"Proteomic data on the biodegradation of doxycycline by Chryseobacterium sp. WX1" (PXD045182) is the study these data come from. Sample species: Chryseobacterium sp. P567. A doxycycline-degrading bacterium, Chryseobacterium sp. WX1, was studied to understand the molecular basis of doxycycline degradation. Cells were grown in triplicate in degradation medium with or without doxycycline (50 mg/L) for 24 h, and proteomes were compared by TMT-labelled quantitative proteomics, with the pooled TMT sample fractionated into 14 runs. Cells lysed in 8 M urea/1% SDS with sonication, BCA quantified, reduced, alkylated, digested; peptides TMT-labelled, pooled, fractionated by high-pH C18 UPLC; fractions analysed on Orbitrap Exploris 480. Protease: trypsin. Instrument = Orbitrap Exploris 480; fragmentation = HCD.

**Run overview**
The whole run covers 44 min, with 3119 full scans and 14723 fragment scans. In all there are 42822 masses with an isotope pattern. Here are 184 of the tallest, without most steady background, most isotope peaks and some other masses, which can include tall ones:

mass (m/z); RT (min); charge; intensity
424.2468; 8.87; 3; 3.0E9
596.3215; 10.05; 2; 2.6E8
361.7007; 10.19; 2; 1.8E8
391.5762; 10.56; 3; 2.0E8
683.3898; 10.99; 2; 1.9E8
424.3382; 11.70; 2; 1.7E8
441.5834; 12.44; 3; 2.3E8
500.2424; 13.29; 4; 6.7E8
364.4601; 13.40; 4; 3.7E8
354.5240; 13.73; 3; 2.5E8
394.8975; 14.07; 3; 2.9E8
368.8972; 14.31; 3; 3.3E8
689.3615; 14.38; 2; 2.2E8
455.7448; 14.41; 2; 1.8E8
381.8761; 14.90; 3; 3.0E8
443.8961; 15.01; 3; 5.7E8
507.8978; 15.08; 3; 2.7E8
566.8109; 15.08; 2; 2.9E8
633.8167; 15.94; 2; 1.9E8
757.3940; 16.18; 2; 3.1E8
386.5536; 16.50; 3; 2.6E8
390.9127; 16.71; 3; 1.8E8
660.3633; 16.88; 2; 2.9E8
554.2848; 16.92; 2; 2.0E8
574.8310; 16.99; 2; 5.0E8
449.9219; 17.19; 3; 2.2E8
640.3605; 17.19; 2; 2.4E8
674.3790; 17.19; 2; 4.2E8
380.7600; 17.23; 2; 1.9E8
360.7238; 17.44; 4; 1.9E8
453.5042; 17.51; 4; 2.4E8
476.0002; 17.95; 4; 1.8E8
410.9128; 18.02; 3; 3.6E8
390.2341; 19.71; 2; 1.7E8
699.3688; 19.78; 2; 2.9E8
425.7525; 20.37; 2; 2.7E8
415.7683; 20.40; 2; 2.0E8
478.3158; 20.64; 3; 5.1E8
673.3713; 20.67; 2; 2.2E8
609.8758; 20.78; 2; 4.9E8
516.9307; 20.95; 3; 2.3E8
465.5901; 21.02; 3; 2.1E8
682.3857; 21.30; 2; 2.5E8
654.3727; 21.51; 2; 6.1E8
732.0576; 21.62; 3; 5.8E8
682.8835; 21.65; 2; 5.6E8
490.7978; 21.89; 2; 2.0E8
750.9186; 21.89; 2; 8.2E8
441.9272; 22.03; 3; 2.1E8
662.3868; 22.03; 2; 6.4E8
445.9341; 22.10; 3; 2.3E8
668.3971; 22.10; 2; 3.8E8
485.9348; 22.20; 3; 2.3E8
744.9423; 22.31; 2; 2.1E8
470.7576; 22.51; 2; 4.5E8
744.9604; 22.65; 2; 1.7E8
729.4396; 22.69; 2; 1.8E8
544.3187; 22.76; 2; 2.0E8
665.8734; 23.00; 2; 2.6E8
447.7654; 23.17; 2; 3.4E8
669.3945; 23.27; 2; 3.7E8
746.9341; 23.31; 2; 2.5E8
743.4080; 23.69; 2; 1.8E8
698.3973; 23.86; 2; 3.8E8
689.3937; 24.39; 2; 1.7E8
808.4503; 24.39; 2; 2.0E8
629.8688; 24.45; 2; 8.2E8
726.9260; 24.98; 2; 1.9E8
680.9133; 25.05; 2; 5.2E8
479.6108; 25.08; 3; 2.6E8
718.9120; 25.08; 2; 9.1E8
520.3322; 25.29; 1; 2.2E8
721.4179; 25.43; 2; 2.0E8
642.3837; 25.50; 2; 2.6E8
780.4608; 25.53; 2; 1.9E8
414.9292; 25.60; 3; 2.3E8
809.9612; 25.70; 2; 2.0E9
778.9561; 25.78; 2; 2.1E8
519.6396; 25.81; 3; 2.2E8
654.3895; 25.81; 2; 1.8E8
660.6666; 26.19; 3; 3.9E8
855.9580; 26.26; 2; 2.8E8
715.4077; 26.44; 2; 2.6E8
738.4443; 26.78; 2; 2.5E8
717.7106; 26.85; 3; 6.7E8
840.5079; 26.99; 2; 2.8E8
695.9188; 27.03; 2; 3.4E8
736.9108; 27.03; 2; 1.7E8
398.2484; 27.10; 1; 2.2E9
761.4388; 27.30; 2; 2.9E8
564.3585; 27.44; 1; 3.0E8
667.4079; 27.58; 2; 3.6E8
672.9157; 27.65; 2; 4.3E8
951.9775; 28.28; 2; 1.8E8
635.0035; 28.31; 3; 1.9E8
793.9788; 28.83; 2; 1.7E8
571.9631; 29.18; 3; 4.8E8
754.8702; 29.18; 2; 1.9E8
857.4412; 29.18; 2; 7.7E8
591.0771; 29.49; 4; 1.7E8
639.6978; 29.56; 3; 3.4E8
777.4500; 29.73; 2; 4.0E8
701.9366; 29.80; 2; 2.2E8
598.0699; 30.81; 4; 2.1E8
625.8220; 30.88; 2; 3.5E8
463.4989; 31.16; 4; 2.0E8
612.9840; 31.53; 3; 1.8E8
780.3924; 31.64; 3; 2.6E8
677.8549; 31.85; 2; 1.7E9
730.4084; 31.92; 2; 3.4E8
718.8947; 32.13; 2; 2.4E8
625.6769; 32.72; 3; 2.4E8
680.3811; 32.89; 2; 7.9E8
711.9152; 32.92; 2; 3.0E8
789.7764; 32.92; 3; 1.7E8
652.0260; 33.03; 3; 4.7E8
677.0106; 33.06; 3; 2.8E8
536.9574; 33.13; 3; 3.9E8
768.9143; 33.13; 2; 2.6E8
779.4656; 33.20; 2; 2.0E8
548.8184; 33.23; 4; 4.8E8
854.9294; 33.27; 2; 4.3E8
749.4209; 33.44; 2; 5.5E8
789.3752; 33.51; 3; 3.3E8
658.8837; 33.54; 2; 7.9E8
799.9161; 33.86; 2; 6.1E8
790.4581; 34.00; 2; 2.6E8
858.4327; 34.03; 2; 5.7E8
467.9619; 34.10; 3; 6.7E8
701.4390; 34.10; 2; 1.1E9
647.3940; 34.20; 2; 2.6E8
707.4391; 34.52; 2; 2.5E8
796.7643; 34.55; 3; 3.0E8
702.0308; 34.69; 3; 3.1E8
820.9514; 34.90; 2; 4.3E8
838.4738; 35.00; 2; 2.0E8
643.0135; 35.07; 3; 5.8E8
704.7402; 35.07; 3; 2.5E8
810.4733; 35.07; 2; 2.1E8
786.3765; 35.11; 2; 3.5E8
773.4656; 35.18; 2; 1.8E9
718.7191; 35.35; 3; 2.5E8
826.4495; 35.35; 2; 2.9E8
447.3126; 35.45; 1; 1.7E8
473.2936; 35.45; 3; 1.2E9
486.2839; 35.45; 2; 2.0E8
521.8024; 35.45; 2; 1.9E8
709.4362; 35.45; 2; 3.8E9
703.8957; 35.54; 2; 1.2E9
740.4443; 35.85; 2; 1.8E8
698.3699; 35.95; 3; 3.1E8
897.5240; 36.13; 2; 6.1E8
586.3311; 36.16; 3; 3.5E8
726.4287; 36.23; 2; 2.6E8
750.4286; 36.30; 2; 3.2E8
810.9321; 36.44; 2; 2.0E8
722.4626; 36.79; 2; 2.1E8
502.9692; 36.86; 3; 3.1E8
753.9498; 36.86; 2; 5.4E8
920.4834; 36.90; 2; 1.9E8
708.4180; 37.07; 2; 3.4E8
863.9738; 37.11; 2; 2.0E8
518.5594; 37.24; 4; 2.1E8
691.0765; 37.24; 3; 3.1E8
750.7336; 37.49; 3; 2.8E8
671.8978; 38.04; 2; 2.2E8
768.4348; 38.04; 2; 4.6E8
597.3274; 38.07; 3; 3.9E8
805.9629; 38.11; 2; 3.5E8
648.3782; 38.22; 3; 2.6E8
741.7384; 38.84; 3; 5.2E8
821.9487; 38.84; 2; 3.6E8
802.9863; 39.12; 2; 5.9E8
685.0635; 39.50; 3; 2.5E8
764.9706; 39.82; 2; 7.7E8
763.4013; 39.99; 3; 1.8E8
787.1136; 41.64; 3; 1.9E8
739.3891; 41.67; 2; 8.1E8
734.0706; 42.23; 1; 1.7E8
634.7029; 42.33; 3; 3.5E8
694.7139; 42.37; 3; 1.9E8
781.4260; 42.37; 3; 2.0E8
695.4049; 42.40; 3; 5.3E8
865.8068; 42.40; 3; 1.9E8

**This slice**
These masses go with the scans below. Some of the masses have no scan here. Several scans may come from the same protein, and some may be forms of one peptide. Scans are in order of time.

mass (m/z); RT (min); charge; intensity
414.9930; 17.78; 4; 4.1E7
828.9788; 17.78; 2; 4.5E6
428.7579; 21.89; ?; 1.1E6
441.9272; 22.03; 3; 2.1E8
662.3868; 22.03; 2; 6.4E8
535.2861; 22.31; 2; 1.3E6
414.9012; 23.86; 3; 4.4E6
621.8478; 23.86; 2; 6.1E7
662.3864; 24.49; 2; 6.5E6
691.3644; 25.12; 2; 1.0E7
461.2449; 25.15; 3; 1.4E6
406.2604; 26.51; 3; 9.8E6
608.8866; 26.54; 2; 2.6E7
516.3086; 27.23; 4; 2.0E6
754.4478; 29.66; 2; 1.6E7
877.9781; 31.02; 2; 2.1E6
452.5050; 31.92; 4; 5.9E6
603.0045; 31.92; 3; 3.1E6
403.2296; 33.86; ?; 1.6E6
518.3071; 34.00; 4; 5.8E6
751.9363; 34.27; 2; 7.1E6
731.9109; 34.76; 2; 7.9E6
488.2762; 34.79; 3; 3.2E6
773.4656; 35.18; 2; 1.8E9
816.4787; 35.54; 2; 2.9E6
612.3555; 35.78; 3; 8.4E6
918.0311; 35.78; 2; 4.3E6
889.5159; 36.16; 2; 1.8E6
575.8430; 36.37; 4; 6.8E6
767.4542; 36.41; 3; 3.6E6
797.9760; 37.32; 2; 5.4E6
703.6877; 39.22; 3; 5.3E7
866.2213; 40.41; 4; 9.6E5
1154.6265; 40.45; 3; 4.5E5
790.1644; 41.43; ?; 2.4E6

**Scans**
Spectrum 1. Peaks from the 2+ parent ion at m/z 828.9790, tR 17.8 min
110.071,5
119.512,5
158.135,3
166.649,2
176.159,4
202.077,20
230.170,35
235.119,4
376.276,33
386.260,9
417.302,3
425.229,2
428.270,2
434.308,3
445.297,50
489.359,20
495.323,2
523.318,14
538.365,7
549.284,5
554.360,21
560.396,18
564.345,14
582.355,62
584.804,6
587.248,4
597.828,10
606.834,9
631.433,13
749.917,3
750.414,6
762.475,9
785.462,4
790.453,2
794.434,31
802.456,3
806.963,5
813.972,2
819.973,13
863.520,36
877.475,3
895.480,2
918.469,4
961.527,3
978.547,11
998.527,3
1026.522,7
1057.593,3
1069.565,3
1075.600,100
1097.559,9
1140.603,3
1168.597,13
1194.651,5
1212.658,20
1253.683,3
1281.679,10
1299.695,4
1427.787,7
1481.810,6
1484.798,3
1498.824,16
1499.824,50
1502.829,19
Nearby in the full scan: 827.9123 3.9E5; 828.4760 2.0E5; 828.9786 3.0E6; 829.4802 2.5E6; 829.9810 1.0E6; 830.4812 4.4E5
Interpretation: SK[TMT6plex]HPDTMAAIK[TMT6plex]
Conf.: 99%
Alternative assignments: none found
Identified fragments:
- immonium H, 110.07
- whole tag, 230.17
- int HP, 235.12
- y1, 376.28
- a2, 417.30
- b2-NH3, 428.27
- b2, 445.30
- y2, 489.36
- int K[TMT6plex]H, 495.32
- b8^2+, 549.28
- a3, 554.36
- y3, 560.40
- b3-H2O, 564.35
- b3, 582.36
- b9^2+, 584.80
- int PDTMAA, 587.25
- y9-H2O^2+, 597.83
- y9^2+, 606.83
- y4, 631.43
- y5, 762.48
- y10^2+, 785.46
- b5, 794.43
- prec-H2O^2+, 819.97
- y6, 863.52
- b6-H2O, 877.48
- b6, 895.48
- y7-NH3, 961.53
- y7, 978.55
- a7, 998.53
- b7, 1026.52
- y8-H2O, 1057.59
- a8, 1069.57
- y8, 1075.60
- b8, 1097.56
- a9, 1140.60
- b9, 1168.60
- y9-H2O, 1194.65
- y9, 1212.66
- a10, 1253.68
- b10, 1281.68

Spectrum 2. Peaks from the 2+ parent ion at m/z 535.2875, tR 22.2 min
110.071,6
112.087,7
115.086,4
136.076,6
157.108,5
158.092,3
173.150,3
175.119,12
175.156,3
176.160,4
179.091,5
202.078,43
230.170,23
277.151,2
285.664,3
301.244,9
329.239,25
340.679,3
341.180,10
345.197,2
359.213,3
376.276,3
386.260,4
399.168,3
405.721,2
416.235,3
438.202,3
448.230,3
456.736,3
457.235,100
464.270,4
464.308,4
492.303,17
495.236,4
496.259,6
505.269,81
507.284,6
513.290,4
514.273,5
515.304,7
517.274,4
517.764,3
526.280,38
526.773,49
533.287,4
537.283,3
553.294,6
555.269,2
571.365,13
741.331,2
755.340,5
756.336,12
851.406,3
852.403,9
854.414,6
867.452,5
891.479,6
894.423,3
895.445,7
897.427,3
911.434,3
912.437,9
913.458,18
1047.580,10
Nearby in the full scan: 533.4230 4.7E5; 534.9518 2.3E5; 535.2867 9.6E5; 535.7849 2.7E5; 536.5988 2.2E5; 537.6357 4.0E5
Interpretation: no confident match

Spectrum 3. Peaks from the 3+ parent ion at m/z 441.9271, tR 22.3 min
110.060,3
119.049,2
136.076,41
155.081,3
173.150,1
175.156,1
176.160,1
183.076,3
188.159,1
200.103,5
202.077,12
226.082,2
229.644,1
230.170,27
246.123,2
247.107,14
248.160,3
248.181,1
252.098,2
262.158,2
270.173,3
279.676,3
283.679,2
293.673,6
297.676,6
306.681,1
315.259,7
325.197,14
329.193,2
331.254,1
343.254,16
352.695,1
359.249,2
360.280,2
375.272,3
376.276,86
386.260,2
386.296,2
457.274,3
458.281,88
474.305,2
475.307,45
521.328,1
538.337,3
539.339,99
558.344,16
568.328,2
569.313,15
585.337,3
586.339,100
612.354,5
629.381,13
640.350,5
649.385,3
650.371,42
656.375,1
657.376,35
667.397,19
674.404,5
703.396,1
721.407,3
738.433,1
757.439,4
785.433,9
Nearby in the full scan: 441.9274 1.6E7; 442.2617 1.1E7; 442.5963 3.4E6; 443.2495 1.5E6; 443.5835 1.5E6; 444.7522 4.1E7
Interpretation: [TMT6plex]-LDQAQYK[TMT6plex]
Conf.: 99%
Alternative assignments: none found
Identified fragments:
- immonium Y, 136.08
- int QA, 200.10
- whole tag, 230.17
- y2^2+, 270.17
- a1, 315.26
- b1, 343.25
- y1-NH3, 359.25
- y1, 376.28
- b2, 458.28
- y2-H2O, 521.33
- y2, 539.34
- a3, 558.34
- b3-H2O, 568.33
- b3-NH3, 569.31
- b3, 586.34
- a4, 629.38
- b4-NH3, 640.35
- y3-H2O, 649.39
- y3-NH3, 650.37
- b4, 657.38
- y3, 667.40
- y4-NH3, 721.41
- y4, 738.43
- a5, 757.44
- b5, 785.43

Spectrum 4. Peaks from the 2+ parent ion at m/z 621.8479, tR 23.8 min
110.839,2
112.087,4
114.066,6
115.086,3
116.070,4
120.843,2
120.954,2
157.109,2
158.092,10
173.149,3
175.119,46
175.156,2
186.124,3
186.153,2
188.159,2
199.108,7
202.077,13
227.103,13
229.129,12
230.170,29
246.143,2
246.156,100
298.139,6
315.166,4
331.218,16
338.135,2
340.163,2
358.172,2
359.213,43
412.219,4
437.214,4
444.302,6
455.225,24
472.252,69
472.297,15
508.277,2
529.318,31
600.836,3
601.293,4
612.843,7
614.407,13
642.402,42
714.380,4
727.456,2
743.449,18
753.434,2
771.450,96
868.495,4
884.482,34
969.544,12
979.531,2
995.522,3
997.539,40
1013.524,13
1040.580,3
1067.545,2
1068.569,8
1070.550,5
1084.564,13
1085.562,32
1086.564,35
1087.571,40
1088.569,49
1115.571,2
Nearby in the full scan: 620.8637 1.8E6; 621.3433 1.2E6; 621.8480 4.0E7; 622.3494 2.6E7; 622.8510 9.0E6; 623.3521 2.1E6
Interpretation: [TMT6plex]-ELGLEPEAR
Conf.: 99%
Alternative assignments: none found
Identified fragments:
- immonium R-NH3, 112.09
- y1-H2O, 157.11
- y1-NH3, 158.09
- y1, 175.12
- int EP-CO, 199.11
- int EP, 227.10
- y2-NH3, 229.13
- whole tag, 230.17
- y2, 246.16
- int PEA, 298.14
- a1, 331.22
- y3-NH3, 358.17
- b1, 359.21
- a2, 444.30
- y4-NH3, 455.23
- y4, 472.25
- b2, 472.30
- b3, 529.32
- y5, 601.29
- prec-H2O^2+, 612.84
- a4, 614.41
- b4, 642.40
- y6, 714.38
- a5, 743.45
- b5-H2O, 753.43
- b5, 771.45
- b6, 868.50
- y8, 884.48
- a7, 969.54
- b7-H2O, 979.53
- b7, 997.54
- a8, 1040.58
- b8, 1068.57

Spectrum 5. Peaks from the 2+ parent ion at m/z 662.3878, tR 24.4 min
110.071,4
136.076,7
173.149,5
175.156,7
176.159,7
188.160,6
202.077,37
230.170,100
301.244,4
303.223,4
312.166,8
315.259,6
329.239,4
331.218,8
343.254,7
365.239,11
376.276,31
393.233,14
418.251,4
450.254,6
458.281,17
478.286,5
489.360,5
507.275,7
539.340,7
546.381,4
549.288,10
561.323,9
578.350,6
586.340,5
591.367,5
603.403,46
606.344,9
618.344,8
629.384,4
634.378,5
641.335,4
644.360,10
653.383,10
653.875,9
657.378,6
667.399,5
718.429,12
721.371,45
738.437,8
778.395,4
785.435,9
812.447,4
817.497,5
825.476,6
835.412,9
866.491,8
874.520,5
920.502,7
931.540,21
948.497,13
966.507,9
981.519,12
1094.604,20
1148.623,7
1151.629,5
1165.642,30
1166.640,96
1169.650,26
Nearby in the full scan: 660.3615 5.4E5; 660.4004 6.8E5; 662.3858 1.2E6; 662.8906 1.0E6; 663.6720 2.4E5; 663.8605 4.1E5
The same neutral mass as scan 3, at another charge, but 2 min later. Shared peaks include that scan's b2, b3, b4, b5, y1, y2, y3 and y4.
Interpretation: [TMT6plex]-LDQAQYK[TMT6plex]
Conf.: 99%
Alternative assignments: none found
Identified fragments:
- immonium Y, 136.08
- whole tag, 230.17
- a1, 315.26
- b1, 343.25
- y1, 376.28
- b2, 458.28
- y2, 539.34
- b3, 586.34
- a4, 629.38
- prec-H2O^2+, 653.38
- prec-NH3^2+, 653.88
- b4, 657.38
- y3, 667.40
- y4, 738.44
- b5, 785.44
- y5, 866.49
- a6, 920.50
- b6, 948.50
- y6, 981.52

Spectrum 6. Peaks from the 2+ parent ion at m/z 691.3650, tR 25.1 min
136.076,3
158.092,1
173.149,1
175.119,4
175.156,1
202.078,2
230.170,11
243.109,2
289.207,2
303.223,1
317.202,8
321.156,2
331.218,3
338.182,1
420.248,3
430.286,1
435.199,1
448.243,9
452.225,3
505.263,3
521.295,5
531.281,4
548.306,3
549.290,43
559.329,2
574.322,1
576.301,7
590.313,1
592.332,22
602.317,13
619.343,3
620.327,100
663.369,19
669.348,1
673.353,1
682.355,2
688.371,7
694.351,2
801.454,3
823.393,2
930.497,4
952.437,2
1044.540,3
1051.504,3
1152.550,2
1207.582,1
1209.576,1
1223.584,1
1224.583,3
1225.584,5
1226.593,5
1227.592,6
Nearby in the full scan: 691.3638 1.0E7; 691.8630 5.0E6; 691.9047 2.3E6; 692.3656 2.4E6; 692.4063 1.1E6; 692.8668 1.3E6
Interpretation: [TMT6plex]-TVEEIENYR
Conf.: 90%
Alternative assignments: none found
Identified fragments:
- immonium Y, 136.08
- y1-NH3, 158.09
- y1, 175.12
- whole tag, 230.17
- a1, 303.22
- y2-NH3, 321.16
- b1, 331.22
- y2, 338.18
- b2, 430.29
- y3-NH3, 435.20
- y3, 452.23
- b3, 559.33
- prec-H2O^2+, 682.36
- b4, 688.37
- y5, 694.35
- b5, 801.45
- y6, 823.39
- b6, 930.50
- y7, 952.44
- b7, 1044.54
- y8, 1051.50

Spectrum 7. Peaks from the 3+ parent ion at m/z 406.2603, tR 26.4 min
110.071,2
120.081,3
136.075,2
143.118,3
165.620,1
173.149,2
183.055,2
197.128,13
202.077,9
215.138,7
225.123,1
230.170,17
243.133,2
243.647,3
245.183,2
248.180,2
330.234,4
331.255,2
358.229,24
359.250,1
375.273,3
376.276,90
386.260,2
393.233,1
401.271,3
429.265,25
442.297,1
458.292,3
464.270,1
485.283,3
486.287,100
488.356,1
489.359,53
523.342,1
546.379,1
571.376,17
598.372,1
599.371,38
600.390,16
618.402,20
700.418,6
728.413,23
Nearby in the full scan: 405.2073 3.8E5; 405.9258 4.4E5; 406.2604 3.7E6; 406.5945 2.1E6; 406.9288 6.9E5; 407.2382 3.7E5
Interpretation: [TMT6plex]-QAGLELK[TMT6plex]
Conf.: 99%
Alternative assignments: none found
Identified fragments:
- int LE-CO, 215.14
- int LE-H2O, 225.12
- whole tag, 230.17
- int LE, 243.13
- y2^2+, 245.18
- a1, 330.23
- b1, 358.23
- y1-NH3, 359.25
- y1, 376.28
- a2, 401.27
- b2, 429.27
- a3, 458.29
- b3, 486.29
- y2, 489.36
- a4, 571.38
- b4, 599.37
- y3-H2O, 600.39
- y3, 618.40
- a5, 700.42
- b5, 728.41

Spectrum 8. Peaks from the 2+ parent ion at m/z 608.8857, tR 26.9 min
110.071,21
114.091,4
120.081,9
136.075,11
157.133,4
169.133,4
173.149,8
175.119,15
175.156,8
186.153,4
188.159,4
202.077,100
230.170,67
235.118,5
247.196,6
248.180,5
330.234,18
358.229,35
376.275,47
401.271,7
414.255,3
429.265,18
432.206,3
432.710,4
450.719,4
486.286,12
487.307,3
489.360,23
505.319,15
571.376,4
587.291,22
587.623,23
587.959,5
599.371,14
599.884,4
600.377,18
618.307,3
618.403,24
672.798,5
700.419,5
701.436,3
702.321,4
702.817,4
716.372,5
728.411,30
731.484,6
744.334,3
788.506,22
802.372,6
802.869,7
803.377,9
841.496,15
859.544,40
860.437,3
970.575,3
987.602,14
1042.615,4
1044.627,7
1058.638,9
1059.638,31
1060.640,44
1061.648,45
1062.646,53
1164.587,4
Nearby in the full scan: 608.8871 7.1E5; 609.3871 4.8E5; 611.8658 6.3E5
Same neutral mass as scan 7, in a different charge state. The peaks in common include that scan's b1, b2, b3, b4, b5, y1, y2 and y3.
Interpretation: [TMT6plex]-QAGLELK[TMT6plex]
Conf.: 99%
Alternative assignments: none found
Identified fragments:
- whole tag, 230.17
- a1, 330.23
- b1, 358.23
- y1, 376.28
- a2, 401.27
- b2, 429.27
- b3, 486.29
- y2, 489.36
- a4, 571.38
- b4, 599.37
- prec-H2O^2+, 599.88
- prec-NH3^2+, 600.38
- y3, 618.40
- a5, 700.42
- b5, 728.41
- y4, 731.48
- y5, 788.51
- b6, 841.50
- y6, 859.54

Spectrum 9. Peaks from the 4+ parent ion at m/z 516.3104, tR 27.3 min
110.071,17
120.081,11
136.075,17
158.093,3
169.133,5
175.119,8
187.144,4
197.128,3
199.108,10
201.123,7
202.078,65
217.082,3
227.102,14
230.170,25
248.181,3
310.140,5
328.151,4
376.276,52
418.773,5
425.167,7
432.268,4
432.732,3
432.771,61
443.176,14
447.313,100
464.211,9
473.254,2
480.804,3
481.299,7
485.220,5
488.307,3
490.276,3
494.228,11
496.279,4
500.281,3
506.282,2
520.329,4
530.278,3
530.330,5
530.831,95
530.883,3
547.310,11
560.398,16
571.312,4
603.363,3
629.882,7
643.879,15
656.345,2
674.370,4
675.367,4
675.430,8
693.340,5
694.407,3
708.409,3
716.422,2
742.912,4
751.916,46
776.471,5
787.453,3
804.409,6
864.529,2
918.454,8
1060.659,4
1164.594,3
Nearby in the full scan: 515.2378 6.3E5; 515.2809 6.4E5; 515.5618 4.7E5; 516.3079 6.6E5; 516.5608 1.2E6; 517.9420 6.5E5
Interpretation: [TMT6plex]-GGYK[TMT6plex]PVPETDIAK[TMT6plex]
Conf.: 99%
Alternative assignments: none found
Identified fragments:
- immonium Y, 136.08
- int PV-CO, 169.13
- int PV, 197.13
- int PE-CO, 199.11
- int TD, 217.08
- int PE, 227.10
- whole tag, 230.17
- int PET-H2O, 310.14
- int PET, 328.15
- y1, 376.28
- b4^2+, 432.77
- int PETD, 443.18
- y2, 447.31
- b5^2+, 481.30
- b6^2+, 530.83
- y3, 560.40
- b8^2+, 643.88
- y4, 675.43
- b9^2+, 694.41
- b10-H2O^2+, 742.91
- b10^2+, 751.92
- y5, 776.47
- b4, 864.53
- b6, 1060.66

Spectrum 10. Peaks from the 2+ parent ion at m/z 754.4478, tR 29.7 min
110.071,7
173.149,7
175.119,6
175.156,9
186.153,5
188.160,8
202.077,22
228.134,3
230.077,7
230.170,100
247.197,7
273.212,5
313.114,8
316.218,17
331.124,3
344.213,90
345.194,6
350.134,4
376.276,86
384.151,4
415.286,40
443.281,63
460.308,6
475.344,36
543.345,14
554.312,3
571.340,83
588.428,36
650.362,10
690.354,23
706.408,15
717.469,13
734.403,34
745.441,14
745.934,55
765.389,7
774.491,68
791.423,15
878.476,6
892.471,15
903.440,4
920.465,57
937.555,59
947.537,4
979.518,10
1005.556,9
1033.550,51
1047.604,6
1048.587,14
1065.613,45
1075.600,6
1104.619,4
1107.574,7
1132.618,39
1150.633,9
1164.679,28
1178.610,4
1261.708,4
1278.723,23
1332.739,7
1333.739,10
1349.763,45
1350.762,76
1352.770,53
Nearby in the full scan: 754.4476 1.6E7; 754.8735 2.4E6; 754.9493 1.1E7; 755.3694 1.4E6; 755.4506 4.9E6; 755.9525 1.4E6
Interpretation: [TMT6plex]-NVQYGELVK[TMT6plex]
Conf.: 99%
Alternative assignments: none found
Identified fragments:
- int VQ, 228.13
- whole tag, 230.17
- a1, 316.22
- b1, 344.21
- int YGE, 350.13
- y1, 376.28
- a2, 415.29
- b2, 443.28
- y2, 475.34
- a3, 543.35
- b3-NH3, 554.31
- b3, 571.34
- y3, 588.43
- a4, 706.41
- y4, 717.47
- b4, 734.40
- prec-H2O^2+, 745.44
- prec-NH3^2+, 745.93
- y5, 774.49
- b5, 791.42
- a6, 892.47
- b6-NH3, 903.44
- b6, 920.47
- y6, 937.56
- a7, 1005.56
- b7, 1033.55
- y7-H2O, 1047.60
- y7-NH3, 1048.59
- y7, 1065.61
- a8, 1104.62
- b8, 1132.62
- y8, 1164.68

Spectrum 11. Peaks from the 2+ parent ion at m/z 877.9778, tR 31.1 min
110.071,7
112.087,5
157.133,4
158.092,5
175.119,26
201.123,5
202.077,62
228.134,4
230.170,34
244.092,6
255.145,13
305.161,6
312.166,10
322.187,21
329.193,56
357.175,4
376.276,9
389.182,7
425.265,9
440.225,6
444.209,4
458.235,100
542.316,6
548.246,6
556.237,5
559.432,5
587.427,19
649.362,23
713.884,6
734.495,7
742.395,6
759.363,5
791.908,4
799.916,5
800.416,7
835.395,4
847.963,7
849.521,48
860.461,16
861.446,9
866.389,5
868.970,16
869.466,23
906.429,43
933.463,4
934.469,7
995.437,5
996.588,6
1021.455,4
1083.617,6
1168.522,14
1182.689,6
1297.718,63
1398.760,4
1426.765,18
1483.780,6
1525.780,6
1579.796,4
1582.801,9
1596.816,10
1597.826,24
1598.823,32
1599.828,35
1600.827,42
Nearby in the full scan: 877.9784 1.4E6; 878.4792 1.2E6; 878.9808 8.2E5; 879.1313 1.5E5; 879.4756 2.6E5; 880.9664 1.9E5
Interpretation: [TMT6plex]-K[TMT6plex]FDFSVDEGPR
Conf.: 99%
Alternative assignments: none found
Identified fragments:
- immonium R-NH3, 112.09
- y1-NH3, 158.09
- y1, 175.12
- whole tag, 230.17
- y2-NH3, 255.15
- y3-NH3, 312.17
- y3, 329.19
- y4-H2O, 440.23
- y4, 458.24
- b5^2+, 542.32
- y5-NH3, 556.24
- a1, 559.43
- b1, 587.43
- b7^2+, 649.36
- b8^2+, 713.88
- b2, 734.50
- b9^2+, 742.40
- y7, 759.36
- b3, 849.52
- prec-H2O^2+, 868.97
- prec-NH3^2+, 869.47
- y8, 906.43
- b4, 996.59
- y9, 1021.46
- b5, 1083.62
- y10, 1168.52
- b6, 1182.69
- b7, 1297.72
- a8, 1398.76
- b8, 1426.77
- b9, 1483.78

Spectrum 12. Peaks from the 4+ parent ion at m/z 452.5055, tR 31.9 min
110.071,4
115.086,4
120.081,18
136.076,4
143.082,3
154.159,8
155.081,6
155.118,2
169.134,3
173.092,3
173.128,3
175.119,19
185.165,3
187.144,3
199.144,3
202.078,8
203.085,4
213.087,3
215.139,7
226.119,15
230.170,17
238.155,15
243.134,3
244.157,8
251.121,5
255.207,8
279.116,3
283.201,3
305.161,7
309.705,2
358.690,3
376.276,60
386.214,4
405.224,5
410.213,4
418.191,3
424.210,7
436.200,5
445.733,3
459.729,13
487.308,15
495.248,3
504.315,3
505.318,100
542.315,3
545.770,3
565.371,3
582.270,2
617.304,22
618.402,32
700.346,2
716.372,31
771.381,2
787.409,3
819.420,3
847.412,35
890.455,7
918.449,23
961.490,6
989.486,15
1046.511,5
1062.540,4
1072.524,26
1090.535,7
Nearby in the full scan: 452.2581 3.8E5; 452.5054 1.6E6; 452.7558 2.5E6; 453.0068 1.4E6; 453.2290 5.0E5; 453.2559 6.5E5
Interpretation: FTRPDVMAATVIEK[TMT6plex]
Conf.: 99%
Alternative assignments: none found
Identified fragments:
- int AA-CO, 115.09
- immonium F, 120.08
- int AA, 143.08
- int AT-H2O, 155.08
- int AT, 173.09
- int MA, 203.09
- int PD, 213.09
- int IE-CO, 215.14
- whole tag, 230.17
- int IE, 243.13
- y2-H2O^2+, 244.16
- y3^2+, 309.71
- b6^2+, 358.69
- y1, 376.28
- b3, 405.22
- b7^2+, 424.21
- b8^2+, 459.73
- y2-H2O, 487.31
- b9^2+, 495.25
- y2, 505.32
- b10^2+, 545.77
- b5, 617.30
- y3, 618.40
- b6, 716.37
- a7, 819.42
- b7, 847.41
- a8, 890.46
- b8, 918.45
- a9, 961.49
- b9, 989.49
- a10, 1062.54
- b10-H2O, 1072.52
- b10, 1090.54

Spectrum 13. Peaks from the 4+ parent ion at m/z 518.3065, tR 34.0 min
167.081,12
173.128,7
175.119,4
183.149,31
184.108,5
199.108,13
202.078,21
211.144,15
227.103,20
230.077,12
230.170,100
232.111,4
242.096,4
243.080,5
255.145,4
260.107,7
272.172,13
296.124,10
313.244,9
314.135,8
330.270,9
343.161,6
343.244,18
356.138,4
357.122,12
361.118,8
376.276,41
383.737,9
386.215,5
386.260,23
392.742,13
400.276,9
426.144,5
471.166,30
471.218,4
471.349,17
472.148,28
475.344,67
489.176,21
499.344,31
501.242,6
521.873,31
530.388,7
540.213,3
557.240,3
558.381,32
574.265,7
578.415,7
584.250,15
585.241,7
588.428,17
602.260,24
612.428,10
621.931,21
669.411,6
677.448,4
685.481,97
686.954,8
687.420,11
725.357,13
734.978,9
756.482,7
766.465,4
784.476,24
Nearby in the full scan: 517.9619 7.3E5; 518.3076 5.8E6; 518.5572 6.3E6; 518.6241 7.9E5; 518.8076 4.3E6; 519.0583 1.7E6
Interpretation: QMNDLPESLK[TMT6plex]PIVK[TMT6plex]
Conf.: 99%
Alternative assignments: none found
Identified fragments:
- int LP-CO, 183.15
- int PE-CO, 199.11
- int LP, 211.14
- int PE, 227.10
- int ND, 230.08
- whole tag, 230.17
- a2, 232.11
- b2-H2O, 242.10
- b2-NH3, 243.08
- b2, 260.11
- int PES-H2O, 296.12
- int PES, 314.14
- int NDL, 343.16
- y4^2+, 343.24
- b3-H2O, 356.14
- b3-NH3, 357.12
- int MND, 361.12
- y1, 376.28
- b4-H2O, 471.17
- int LK[TMT6plex], 471.35
- b4-NH3, 472.15
- y2, 475.34
- b4, 489.18
- y5^2+, 521.87
- int SLK[TMT6plex], 558.38
- a5, 574.27
- y6^2+, 578.42
- b5-H2O, 584.25
- y3, 588.43
- b5, 602.26
- y7^2+, 621.93
- y8-H2O^2+, 677.45
- y4, 685.48
- int ESLK[TMT6plex], 687.42
- y9^2+, 734.98
- int PESLK[TMT6plex], 784.48

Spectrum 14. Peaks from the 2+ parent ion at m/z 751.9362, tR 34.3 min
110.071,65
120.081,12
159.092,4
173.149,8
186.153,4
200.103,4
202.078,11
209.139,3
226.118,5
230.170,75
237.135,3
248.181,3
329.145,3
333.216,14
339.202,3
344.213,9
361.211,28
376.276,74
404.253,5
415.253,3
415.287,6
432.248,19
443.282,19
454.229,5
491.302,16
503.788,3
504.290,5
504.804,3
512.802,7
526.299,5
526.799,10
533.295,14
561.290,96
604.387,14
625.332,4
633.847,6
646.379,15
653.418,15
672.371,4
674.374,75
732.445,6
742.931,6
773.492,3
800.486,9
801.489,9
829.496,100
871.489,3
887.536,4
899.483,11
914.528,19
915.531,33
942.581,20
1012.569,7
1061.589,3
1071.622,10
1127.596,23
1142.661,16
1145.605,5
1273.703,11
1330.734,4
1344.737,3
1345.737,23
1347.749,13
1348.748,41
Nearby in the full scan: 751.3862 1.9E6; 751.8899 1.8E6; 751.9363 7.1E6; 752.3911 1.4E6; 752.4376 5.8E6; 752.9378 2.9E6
Interpretation: [TMT6plex]-MAELPQLDK[TMT6plex]
Conf.: 99%
Alternative assignments: none found
Identified fragments:
- int PQ, 226.12
- whole tag, 230.17
- a1, 333.22
- int LPQ, 339.20
- b1, 361.21
- y1, 376.28
- a2, 404.25
- y5^2+, 415.25
- b2, 432.25
- int PQLD, 454.23
- y2, 491.30
- a3, 533.30
- b3, 561.29
- y3, 604.39
- a4, 646.38
- b4, 674.37
- y4, 732.45
- prec-H2O^2+, 742.93
- y5, 829.50
- a6, 871.49
- b6, 899.48
- y6, 942.58
- b7, 1012.57
- y7, 1071.62
- b8, 1127.60
- y8, 1142.66

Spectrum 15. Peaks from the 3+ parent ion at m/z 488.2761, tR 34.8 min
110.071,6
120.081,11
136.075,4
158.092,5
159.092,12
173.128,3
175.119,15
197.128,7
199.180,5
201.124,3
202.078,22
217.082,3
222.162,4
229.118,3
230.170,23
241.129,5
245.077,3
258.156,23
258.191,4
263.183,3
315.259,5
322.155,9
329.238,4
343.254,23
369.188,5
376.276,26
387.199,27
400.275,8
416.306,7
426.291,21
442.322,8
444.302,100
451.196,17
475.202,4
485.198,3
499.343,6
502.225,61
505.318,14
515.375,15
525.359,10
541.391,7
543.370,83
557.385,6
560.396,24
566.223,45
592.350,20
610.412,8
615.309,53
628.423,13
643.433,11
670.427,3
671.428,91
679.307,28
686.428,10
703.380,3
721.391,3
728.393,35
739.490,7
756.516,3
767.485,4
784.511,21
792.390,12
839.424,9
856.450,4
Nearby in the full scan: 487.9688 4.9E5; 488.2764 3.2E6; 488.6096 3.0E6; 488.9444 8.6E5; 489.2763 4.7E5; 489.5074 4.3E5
Interpretation: [TMT6plex]-LTVQLLDEM[Oxidation]R
Conf.: 99%
Alternative assignments: none found
Identified fragments:
- y1-NH3, 158.09
- int TV-CO, 173.13
- y1, 175.12
- int TV, 201.12
- int DE-CO, 217.08
- int LD, 229.12
- whole tag, 230.17
- int DE, 245.08
- y2-CH4SO, 258.16
- a1, 315.26
- y2, 322.16
- b1, 343.25
- y3-CH4SO, 387.20
- a2, 416.31
- b2-H2O, 426.29
- b2, 444.30
- y3, 451.20
- y4-CH4SO, 502.23
- a3, 515.38
- b3-H2O, 525.36
- b3, 543.37
- y4, 566.22
- y5-CH4SO, 615.31
- a4, 643.43
- b4, 671.43
- y5, 679.31
- y6-CH4SO, 728.39
- a5, 756.52
- b5-NH3, 767.49
- b5, 784.51
- y6, 792.39
- y7-CH4SO, 856.45

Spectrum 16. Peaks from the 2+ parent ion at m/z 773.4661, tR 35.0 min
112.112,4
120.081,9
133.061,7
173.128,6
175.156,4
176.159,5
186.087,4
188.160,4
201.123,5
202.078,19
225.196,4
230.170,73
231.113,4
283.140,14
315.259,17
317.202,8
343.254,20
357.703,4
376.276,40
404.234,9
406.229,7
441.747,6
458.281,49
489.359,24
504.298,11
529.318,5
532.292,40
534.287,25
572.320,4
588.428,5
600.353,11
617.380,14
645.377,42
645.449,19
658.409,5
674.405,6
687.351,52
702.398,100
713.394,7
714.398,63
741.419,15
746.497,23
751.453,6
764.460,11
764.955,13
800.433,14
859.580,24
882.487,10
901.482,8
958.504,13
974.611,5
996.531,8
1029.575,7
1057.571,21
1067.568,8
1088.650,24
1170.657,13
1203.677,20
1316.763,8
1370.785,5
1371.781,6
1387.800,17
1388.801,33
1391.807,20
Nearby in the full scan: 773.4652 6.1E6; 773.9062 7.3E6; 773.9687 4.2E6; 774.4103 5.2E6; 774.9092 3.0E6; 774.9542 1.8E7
Interpretation: [TMT6plex]-IDNDITGVLK[TMT6plex]
Conf.: 99%
Alternative assignments: none found
Identified fragments:
- whole tag, 230.17
- a1, 315.26
- b1, 343.25
- y1, 376.28
- b2, 458.28
- y2, 489.36
- b3, 572.32
- y3, 588.43
- y4, 645.45
- b4, 687.35
- y5, 746.50
- prec-H2O^2+, 764.46
- prec-NH3^2+, 764.96
- b5, 800.43
- y6, 859.58
- b6, 901.48
- b7, 958.50
- y7, 974.61
- a8, 1029.58
- b8, 1057.57
- y8, 1088.65
- b9, 1170.66
- y9, 1203.68

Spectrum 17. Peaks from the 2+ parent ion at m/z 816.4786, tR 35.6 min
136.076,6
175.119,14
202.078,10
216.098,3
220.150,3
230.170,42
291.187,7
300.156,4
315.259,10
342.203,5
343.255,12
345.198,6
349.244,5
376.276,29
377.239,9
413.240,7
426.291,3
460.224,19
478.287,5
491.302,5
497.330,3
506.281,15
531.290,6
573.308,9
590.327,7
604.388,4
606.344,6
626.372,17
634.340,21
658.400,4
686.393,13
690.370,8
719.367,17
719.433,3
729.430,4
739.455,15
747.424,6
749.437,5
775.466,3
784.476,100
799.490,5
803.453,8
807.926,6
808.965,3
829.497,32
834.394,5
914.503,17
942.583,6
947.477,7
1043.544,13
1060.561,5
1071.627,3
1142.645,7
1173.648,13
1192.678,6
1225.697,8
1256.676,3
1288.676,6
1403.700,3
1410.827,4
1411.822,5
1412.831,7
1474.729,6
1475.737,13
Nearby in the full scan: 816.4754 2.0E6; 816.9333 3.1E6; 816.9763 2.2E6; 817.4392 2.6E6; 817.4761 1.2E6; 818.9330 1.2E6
Against scan 14, this peptide measures about 129.08 Da heavier. Shared peaks include that scan's y1, y2, y3, y5, y6 and y7. Moved by the same mass: scan 14's b3 to 690.37 (b4 here), b4 to 803.45 (b5 here), b8 to 1256.68 (b9 here).
Interpretation: [TMT6plex]-LM[Oxidation]AELPQLDK[TMT6plex]
Conf.: 99%
Alternative assignments: none found
Identified fragments:
- whole tag, 230.17
- a1, 315.26
- b1, 343.26
- y1, 376.28
- b2-CH4SO, 426.29
- y2, 491.30
- b3-CH4SO, 497.33
- y3, 604.39
- b4-CH4SO, 626.37
- b4, 690.37
- b5-CH4SO, 739.46
- prec-CH4SO^2+, 784.48
- b5, 803.45
- y5, 829.50
- y6, 942.58
- y7, 1071.63
- b9-CH4SO, 1192.68
- y9-CH4SO, 1225.70
- b9, 1256.68
Another precursor seems to contribute: [TMT6plex]-DDLLLDEVTSQR [z=2] - y1 175.12, b2 460.22, b3 573.31, y5 590.33, b4 686.39, y6 719.37, y7 834.39, b6 914.50, y8 947.48, b7 1043.54, y9 1060.56, y10 1173.65, y11 1288.68

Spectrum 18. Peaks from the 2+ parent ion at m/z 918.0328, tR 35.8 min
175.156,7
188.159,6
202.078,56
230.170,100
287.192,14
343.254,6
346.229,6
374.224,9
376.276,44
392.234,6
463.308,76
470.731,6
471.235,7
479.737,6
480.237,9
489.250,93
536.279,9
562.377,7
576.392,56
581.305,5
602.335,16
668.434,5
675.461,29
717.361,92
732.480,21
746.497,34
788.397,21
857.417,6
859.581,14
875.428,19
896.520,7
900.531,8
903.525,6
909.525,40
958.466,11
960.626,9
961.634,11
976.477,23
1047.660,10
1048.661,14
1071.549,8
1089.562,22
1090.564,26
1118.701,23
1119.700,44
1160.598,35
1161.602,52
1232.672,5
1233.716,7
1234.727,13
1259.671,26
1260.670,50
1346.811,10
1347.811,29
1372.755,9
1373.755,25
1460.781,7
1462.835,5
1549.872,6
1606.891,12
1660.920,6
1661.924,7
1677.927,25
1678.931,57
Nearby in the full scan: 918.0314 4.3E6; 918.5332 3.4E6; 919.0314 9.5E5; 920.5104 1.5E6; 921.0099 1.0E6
Interpretation: [TMT6plex]-GSDLDASTLAVISK[TMT6plex]
Conf.: 99%
Alternative assignments: none found
Identified fragments:
- whole tag, 230.17
- b1, 287.19
- a2, 346.23
- b2, 374.22
- y1, 376.28
- y2, 463.31
- b3, 489.25
- y3, 576.39
- b4, 602.34
- y4, 675.46
- b5, 717.36
- y5, 746.50
- b6, 788.40
- b7-H2O, 857.42
- y6, 859.58
- b7, 875.43
- prec-NH3^2+, 909.53
- b8-H2O, 958.47
- y7, 960.63
- b8, 976.48
- y8, 1047.66
- b9-H2O, 1071.55
- b9, 1089.56
- b9 isotope, 1090.56
- y9, 1118.70
- b10, 1160.60
- y10, 1233.72
- b11, 1259.67
- y11, 1346.81
- b12, 1372.76

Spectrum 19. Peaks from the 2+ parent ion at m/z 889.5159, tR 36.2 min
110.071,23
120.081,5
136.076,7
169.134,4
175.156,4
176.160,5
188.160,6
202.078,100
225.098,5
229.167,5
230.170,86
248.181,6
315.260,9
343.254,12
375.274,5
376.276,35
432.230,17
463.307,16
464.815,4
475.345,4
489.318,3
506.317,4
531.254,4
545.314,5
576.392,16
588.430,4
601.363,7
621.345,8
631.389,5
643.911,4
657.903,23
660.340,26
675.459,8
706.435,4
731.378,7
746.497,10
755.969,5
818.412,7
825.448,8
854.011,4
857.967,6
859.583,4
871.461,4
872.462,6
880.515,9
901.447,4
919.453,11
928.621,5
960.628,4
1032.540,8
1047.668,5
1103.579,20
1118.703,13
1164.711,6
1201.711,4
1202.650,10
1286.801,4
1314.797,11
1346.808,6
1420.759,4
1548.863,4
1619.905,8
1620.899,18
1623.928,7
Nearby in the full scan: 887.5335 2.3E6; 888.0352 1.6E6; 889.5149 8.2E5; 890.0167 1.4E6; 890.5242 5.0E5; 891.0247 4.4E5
Compared with scan 18, this peptide measures about 57.03 Da lighter. Recurring here: that scan's y3, y4, y5, y6, y7, y8, y9 and y11. Moved by the same mass: that scan's b4 to 545.31 (b3 here), b5 to 660.34 (b4 here), b6 to 731.38 (b5 here), b7 to 818.41 (b6 here), b8 to 919.45 (b7 here).
Interpretation: [TMT6plex]-SDLDASTLAVISK[TMT6plex]
Conf.: 99%
Alternative assignments: none found
Identified fragments:
- whole tag, 230.17
- y1, 376.28
- b2, 432.23
- y2, 463.31
- b3, 545.31
- y3, 576.39
- b4, 660.34
- y4, 675.46
- b5, 731.38
- y5, 746.50
- b6, 818.41
- y6, 859.58
- prec-H2O^2+, 880.52
- b7-H2O, 901.45
- b7, 919.45
- y7, 960.63
- b8, 1032.54
- y8, 1047.67
- b9, 1103.58
- y9, 1118.70
- b10, 1202.65
- y11, 1346.81

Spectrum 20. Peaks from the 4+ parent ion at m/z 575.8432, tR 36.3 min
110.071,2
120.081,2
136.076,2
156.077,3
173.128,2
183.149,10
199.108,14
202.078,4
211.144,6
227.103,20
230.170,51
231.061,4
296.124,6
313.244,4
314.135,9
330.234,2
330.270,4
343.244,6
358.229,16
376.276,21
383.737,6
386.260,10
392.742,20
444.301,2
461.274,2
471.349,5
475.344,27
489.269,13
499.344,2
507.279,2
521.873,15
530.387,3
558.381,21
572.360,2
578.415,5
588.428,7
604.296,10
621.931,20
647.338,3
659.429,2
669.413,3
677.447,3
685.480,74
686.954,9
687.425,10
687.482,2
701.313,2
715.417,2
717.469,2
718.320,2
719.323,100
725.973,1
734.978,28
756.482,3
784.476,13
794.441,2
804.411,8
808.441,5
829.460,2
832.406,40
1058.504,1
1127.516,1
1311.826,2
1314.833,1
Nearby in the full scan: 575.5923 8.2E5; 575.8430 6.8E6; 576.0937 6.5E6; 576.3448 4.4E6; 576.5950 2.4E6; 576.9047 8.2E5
Compared with scan 13, this peptide measures about 230.15 Da heavier. Shared peaks include scan 13's y2, y3, y4, y4^2+, y5^2+, y6^2+, y7^2+ and y9^2+. Moved by the same mass: scan 13's b4 to 719.32, b5 to 832.41.
Interpretation: [TMT6plex]-QMN[Deamidated]DLPESLK[TMT6plex]PIVK[TMT6plex]
Conf.: 99%
Alternative assignments: none found
Identified fragments:
- int LP-CO, 183.15
- int PE-CO, 199.11
- int LP, 211.14
- int PE, 227.10
- whole tag, 230.17
- int N[Deamidated]D, 231.06
- int PES-H2O, 296.12
- int PES, 314.14
- a1, 330.23
- y4^2+, 343.24
- b1, 358.23
- y1, 376.28
- a2, 461.27
- int LK[TMT6plex], 471.35
- y2, 475.34
- b2, 489.27
- y5^2+, 521.87
- int SLK[TMT6plex], 558.38
- y6^2+, 578.42
- y3, 588.43
- b3, 604.30
- y7^2+, 621.93
- y8-H2O^2+, 677.45
- y4, 685.48
- int ESLK[TMT6plex], 687.43
- b4-H2O, 701.31
- b4, 719.32
- y9-H2O^2+, 725.97
- y9^2+, 734.98
- int PESLK[TMT6plex], 784.48
- a5, 804.41
- b10^2+, 808.44
- b5, 832.41
- b7, 1058.50
- b8-H2O, 1127.52

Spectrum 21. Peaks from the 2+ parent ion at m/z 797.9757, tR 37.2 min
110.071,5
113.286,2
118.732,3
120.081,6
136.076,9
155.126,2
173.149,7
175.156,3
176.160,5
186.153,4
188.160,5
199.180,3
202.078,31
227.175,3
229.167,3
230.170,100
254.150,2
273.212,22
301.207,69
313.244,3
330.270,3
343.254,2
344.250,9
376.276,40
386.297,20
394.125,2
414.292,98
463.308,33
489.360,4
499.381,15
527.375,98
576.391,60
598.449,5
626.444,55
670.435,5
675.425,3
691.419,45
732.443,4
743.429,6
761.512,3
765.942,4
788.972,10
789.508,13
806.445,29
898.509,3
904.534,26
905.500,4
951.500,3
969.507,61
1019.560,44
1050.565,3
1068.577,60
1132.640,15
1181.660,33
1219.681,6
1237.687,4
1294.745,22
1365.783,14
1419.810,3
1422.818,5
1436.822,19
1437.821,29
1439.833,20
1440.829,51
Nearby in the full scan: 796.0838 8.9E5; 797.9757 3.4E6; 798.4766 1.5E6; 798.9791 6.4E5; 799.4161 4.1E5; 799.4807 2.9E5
Interpretation: [TMT6plex]-ALIVYDDLSK[TMT6plex]
Conf.: 99%
Alternative assignments: none found
Identified fragments:
- immonium Y, 136.08
- int LI-CO, 199.18
- int LI, 227.18
- whole tag, 230.17
- a1, 273.21
- b1, 301.21
- y1, 376.28
- a2, 386.30
- int YDD, 394.13
- b2, 414.29
- y2, 463.31
- a3, 499.38
- b3, 527.38
- y3, 576.39
- a4, 598.45
- b4, 626.44
- y4, 691.42
- a5, 761.51
- prec-H2O^2+, 788.97
- b5, 789.51
- y5, 806.45
- b6, 904.53
- y6-H2O, 951.50
- y6, 969.51
- b7, 1019.56
- y7-H2O, 1050.57
- y7, 1068.58
- b8, 1132.64
- y8, 1181.66
- b9, 1219.68
- y9, 1294.75

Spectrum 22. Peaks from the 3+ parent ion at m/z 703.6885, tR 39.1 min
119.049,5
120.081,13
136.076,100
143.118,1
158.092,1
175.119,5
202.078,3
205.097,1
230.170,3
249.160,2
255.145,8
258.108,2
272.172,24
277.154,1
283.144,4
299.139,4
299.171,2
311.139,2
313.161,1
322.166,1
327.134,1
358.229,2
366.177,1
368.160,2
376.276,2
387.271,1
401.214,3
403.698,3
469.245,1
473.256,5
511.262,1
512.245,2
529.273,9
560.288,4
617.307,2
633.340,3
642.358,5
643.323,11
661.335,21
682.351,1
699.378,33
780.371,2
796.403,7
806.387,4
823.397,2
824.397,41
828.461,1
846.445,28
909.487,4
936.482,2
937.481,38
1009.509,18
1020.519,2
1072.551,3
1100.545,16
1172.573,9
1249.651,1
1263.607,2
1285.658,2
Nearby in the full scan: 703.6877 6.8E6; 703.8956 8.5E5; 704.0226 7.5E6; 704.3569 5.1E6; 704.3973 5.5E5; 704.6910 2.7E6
Interpretation: [TMT6plex]-QDSTYLYYFGIQEPR
Conf.: 99%
Alternative assignments: none found
Identified fragments:
- immonium F, 120.08
- immonium Y, 136.08
- y1-NH3, 158.09
- y1, 175.12
- int FG, 205.10
- whole tag, 230.17
- int YL-CO, 249.16
- y2-NH3, 255.15
- int QE, 258.11
- y2, 272.17
- int YL, 277.15
- int YF-CO, 283.14
- int YY-CO, 299.14
- int GIQ, 299.17
- int YF, 311.14
- int YY, 327.13
- b1, 358.23
- int YFG, 368.16
- y3, 401.21
- b2, 473.26
- y4-H2O, 511.26
- y4-NH3, 512.25
- y4, 529.27
- b3, 560.29
- a4, 633.34
- y5, 642.36
- b4, 661.34
- y6-NH3, 682.35
- y6, 699.38
- a5, 796.40
- b5-H2O, 806.39
- b5, 824.40
- y7, 846.45
- a6, 909.49
- b6, 937.48
- y8, 1009.51
- a7, 1072.55
- b7, 1100.55
- y9, 1172.57
- b8, 1263.61
- y10, 1285.66

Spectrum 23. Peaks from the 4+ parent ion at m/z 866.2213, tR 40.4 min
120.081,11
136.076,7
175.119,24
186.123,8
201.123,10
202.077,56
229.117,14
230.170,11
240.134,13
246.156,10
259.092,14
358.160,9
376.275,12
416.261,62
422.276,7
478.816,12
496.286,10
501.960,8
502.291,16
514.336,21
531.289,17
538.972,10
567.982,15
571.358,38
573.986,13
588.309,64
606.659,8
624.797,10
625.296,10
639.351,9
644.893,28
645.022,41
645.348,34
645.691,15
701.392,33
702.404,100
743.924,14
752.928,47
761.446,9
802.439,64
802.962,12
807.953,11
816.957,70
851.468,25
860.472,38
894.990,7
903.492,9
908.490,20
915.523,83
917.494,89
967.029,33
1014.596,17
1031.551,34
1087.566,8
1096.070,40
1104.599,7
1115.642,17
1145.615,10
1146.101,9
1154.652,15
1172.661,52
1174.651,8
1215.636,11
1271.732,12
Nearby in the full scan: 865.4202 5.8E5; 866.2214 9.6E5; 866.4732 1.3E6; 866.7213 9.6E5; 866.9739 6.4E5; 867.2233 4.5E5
Interpretation: [TMT6plex]-K[TMT6plex]QQLANFDTQSNVEEVGTVLTIGDGIAR
Conf.: 99%
Alternative assignments: none found
Identified fragments:
- immonium F, 120.08
- y1, 175.12
- int TV, 201.12
- int VE, 229.12
- whole tag, 230.17
- y2, 246.16
- int EE, 259.09
- int VEE, 358.16
- y4, 416.26
- b3^2+, 422.28
- b4^2+, 478.82
- b5^2+, 514.34
- y5, 531.29
- b6^2+, 571.36
- y6, 588.31
- b7^2+, 644.89
- y7, 701.39
- b8^2+, 702.40
- b9-H2O^2+, 743.92
- b9^2+, 752.93
- y8, 802.44
- b10-H2O^2+, 807.95
- b10^2+, 816.96
- b11-H2O^2+, 851.47
- b11^2+, 860.47
- b12-H2O^2+, 908.49
- y9, 915.52
- b12^2+, 917.49
- b13^2+, 967.03
- y10, 1014.60
- b14^2+, 1031.55
- b15^2+, 1096.07
- y11, 1115.64
- b16^2+, 1145.62
- y12-H2O, 1154.65
- y12, 1172.66
- b18-H2O^2+, 1215.64
- y13, 1271.73

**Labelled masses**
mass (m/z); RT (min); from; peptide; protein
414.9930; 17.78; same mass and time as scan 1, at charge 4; SK[TMT6plex]HPDTMAAIK[TMT6plex]; atpA
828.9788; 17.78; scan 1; SK[TMT6plex]HPDTMAAIK[TMT6plex]; atpA
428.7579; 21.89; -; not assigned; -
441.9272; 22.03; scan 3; [TMT6plex]-LDQAQYK[TMT6plex]; atpA
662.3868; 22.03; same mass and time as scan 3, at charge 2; [TMT6plex]-LDQAQYK[TMT6plex]; atpA
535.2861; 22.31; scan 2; not assigned; -
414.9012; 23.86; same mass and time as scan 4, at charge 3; [TMT6plex]-ELGLEPEAR; acetyl-CoA C-acyltransferase (A0A411DTI6)
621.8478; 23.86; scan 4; [TMT6plex]-ELGLEPEAR; acetyl-CoA C-acyltransferase (A0A411DTI6)
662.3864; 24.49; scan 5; [TMT6plex]-LDQAQYK[TMT6plex]; atpA
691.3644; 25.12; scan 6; [TMT6plex]-TVEEIENYR; a variant or close relative of Xaa-Pro aminopeptidase (A0AAD0YQE6)
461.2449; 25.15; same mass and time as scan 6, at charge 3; [TMT6plex]-TVEEIENYR; a variant or close relative of Xaa-Pro aminopeptidase (A0AAD0YQE6)
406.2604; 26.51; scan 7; [TMT6plex]-QAGLELK[TMT6plex]; acetyl-CoA C-acyltransferase (A0A411DTI6)
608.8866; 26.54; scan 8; [TMT6plex]-QAGLELK[TMT6plex]; acetyl-CoA C-acyltransferase (A0A411DTI6)
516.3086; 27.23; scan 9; [TMT6plex]-GGYK[TMT6plex]PVPETDIAK[TMT6plex]; acetyl-CoA C-acyltransferase (A0A411DTI6)
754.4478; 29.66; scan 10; [TMT6plex]-NVQYGELVK[TMT6plex]; atpA
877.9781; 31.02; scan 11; [TMT6plex]-K[TMT6plex]FDFSVDEGPR; acetyl-CoA C-acyltransferase (A0A411DTI6)
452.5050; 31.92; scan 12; FTRPDVMAATVIEK[TMT6plex]; acetyl-CoA C-acyltransferase (A0A411DTI6)
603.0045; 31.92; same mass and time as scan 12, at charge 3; FTRPDVMAATVIEK[TMT6plex]; acetyl-CoA C-acyltransferase (A0A411DTI6)
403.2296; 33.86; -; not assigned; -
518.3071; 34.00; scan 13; QMNDLPESLK[TMT6plex]PIVK[TMT6plex]; atpA
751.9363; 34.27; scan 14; [TMT6plex]-MAELPQLDK[TMT6plex]; acetyl-CoA C-acyltransferase (A0A411DTI6)
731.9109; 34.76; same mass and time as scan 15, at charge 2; [TMT6plex]-LTVQLLDEM[Oxidation]R; acetyl-CoA C-acyltransferase (A0A411DTI6)
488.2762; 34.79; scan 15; [TMT6plex]-LTVQLLDEM[Oxidation]R; acetyl-CoA C-acyltransferase (A0A411DTI6)
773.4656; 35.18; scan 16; [TMT6plex]-IDNDITGVLK[TMT6plex]; atpA
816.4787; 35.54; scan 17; [TMT6plex]-LM[Oxidation]AELPQLDK[TMT6plex]; acetyl-CoA C-acyltransferase (A0A411DTI6)
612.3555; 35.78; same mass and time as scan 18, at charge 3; [TMT6plex]-GSDLDASTLAVISK[TMT6plex]; atpA
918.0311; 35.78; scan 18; [TMT6plex]-GSDLDASTLAVISK[TMT6plex]; atpA
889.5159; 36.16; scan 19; [TMT6plex]-SDLDASTLAVISK[TMT6plex]; atpA
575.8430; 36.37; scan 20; [TMT6plex]-QMN[Deamidated]DLPESLK[TMT6plex]PIVK[TMT6plex]; atpA
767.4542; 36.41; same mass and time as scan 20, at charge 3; [TMT6plex]-QMN[Deamidated]DLPESLK[TMT6plex]PIVK[TMT6plex]; atpA
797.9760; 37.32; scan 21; [TMT6plex]-ALIVYDDLSK[TMT6plex]; atpA
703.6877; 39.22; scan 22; [TMT6plex]-QDSTYLYYFGIQEPR; a variant or close relative of Xaa-Pro aminopeptidase (A0AAD0YQE6)
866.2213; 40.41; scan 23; [TMT6plex]-K[TMT6plex]QQLANFDTQSNVEEVGTVLTIGDGIAR; atpA
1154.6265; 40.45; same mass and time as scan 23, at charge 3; [TMT6plex]-K[TMT6plex]QQLANFDTQSNVEEVGTVLTIGDGIAR; atpA
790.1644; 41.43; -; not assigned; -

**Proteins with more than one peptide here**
- Scans 1, 3, 5, 10, 13, 16, 18, 19, 20, 21 and 23: 9 peptides of ATP synthase subunit alpha (atpA, A0A411DI82, Chryseobacterium indologenes). These scans cover residues 14-41, 47-55, 263-272, 320-333, 409-415, 424-437, 491-501 and 505-514 of its 525 residues.
- Scans 4, 7, 8, 9, 11, 12, 14, 15 and 17: 8 peptides of acetyl-CoA C-acyltransferase (EU348_21945, A0A411DTI6, Chryseobacterium indologenes). These scans cover residues 24-47, 127-139, 210-220, 266-274, 302-308 and 357-366 of its 392 residues.
- Scans 6 and 22: 2 peptides of Xaa-Pro aminopeptidase (EG352_03690, A0AAD0YQE6, Chryseobacterium indologenes) or of its close relatives.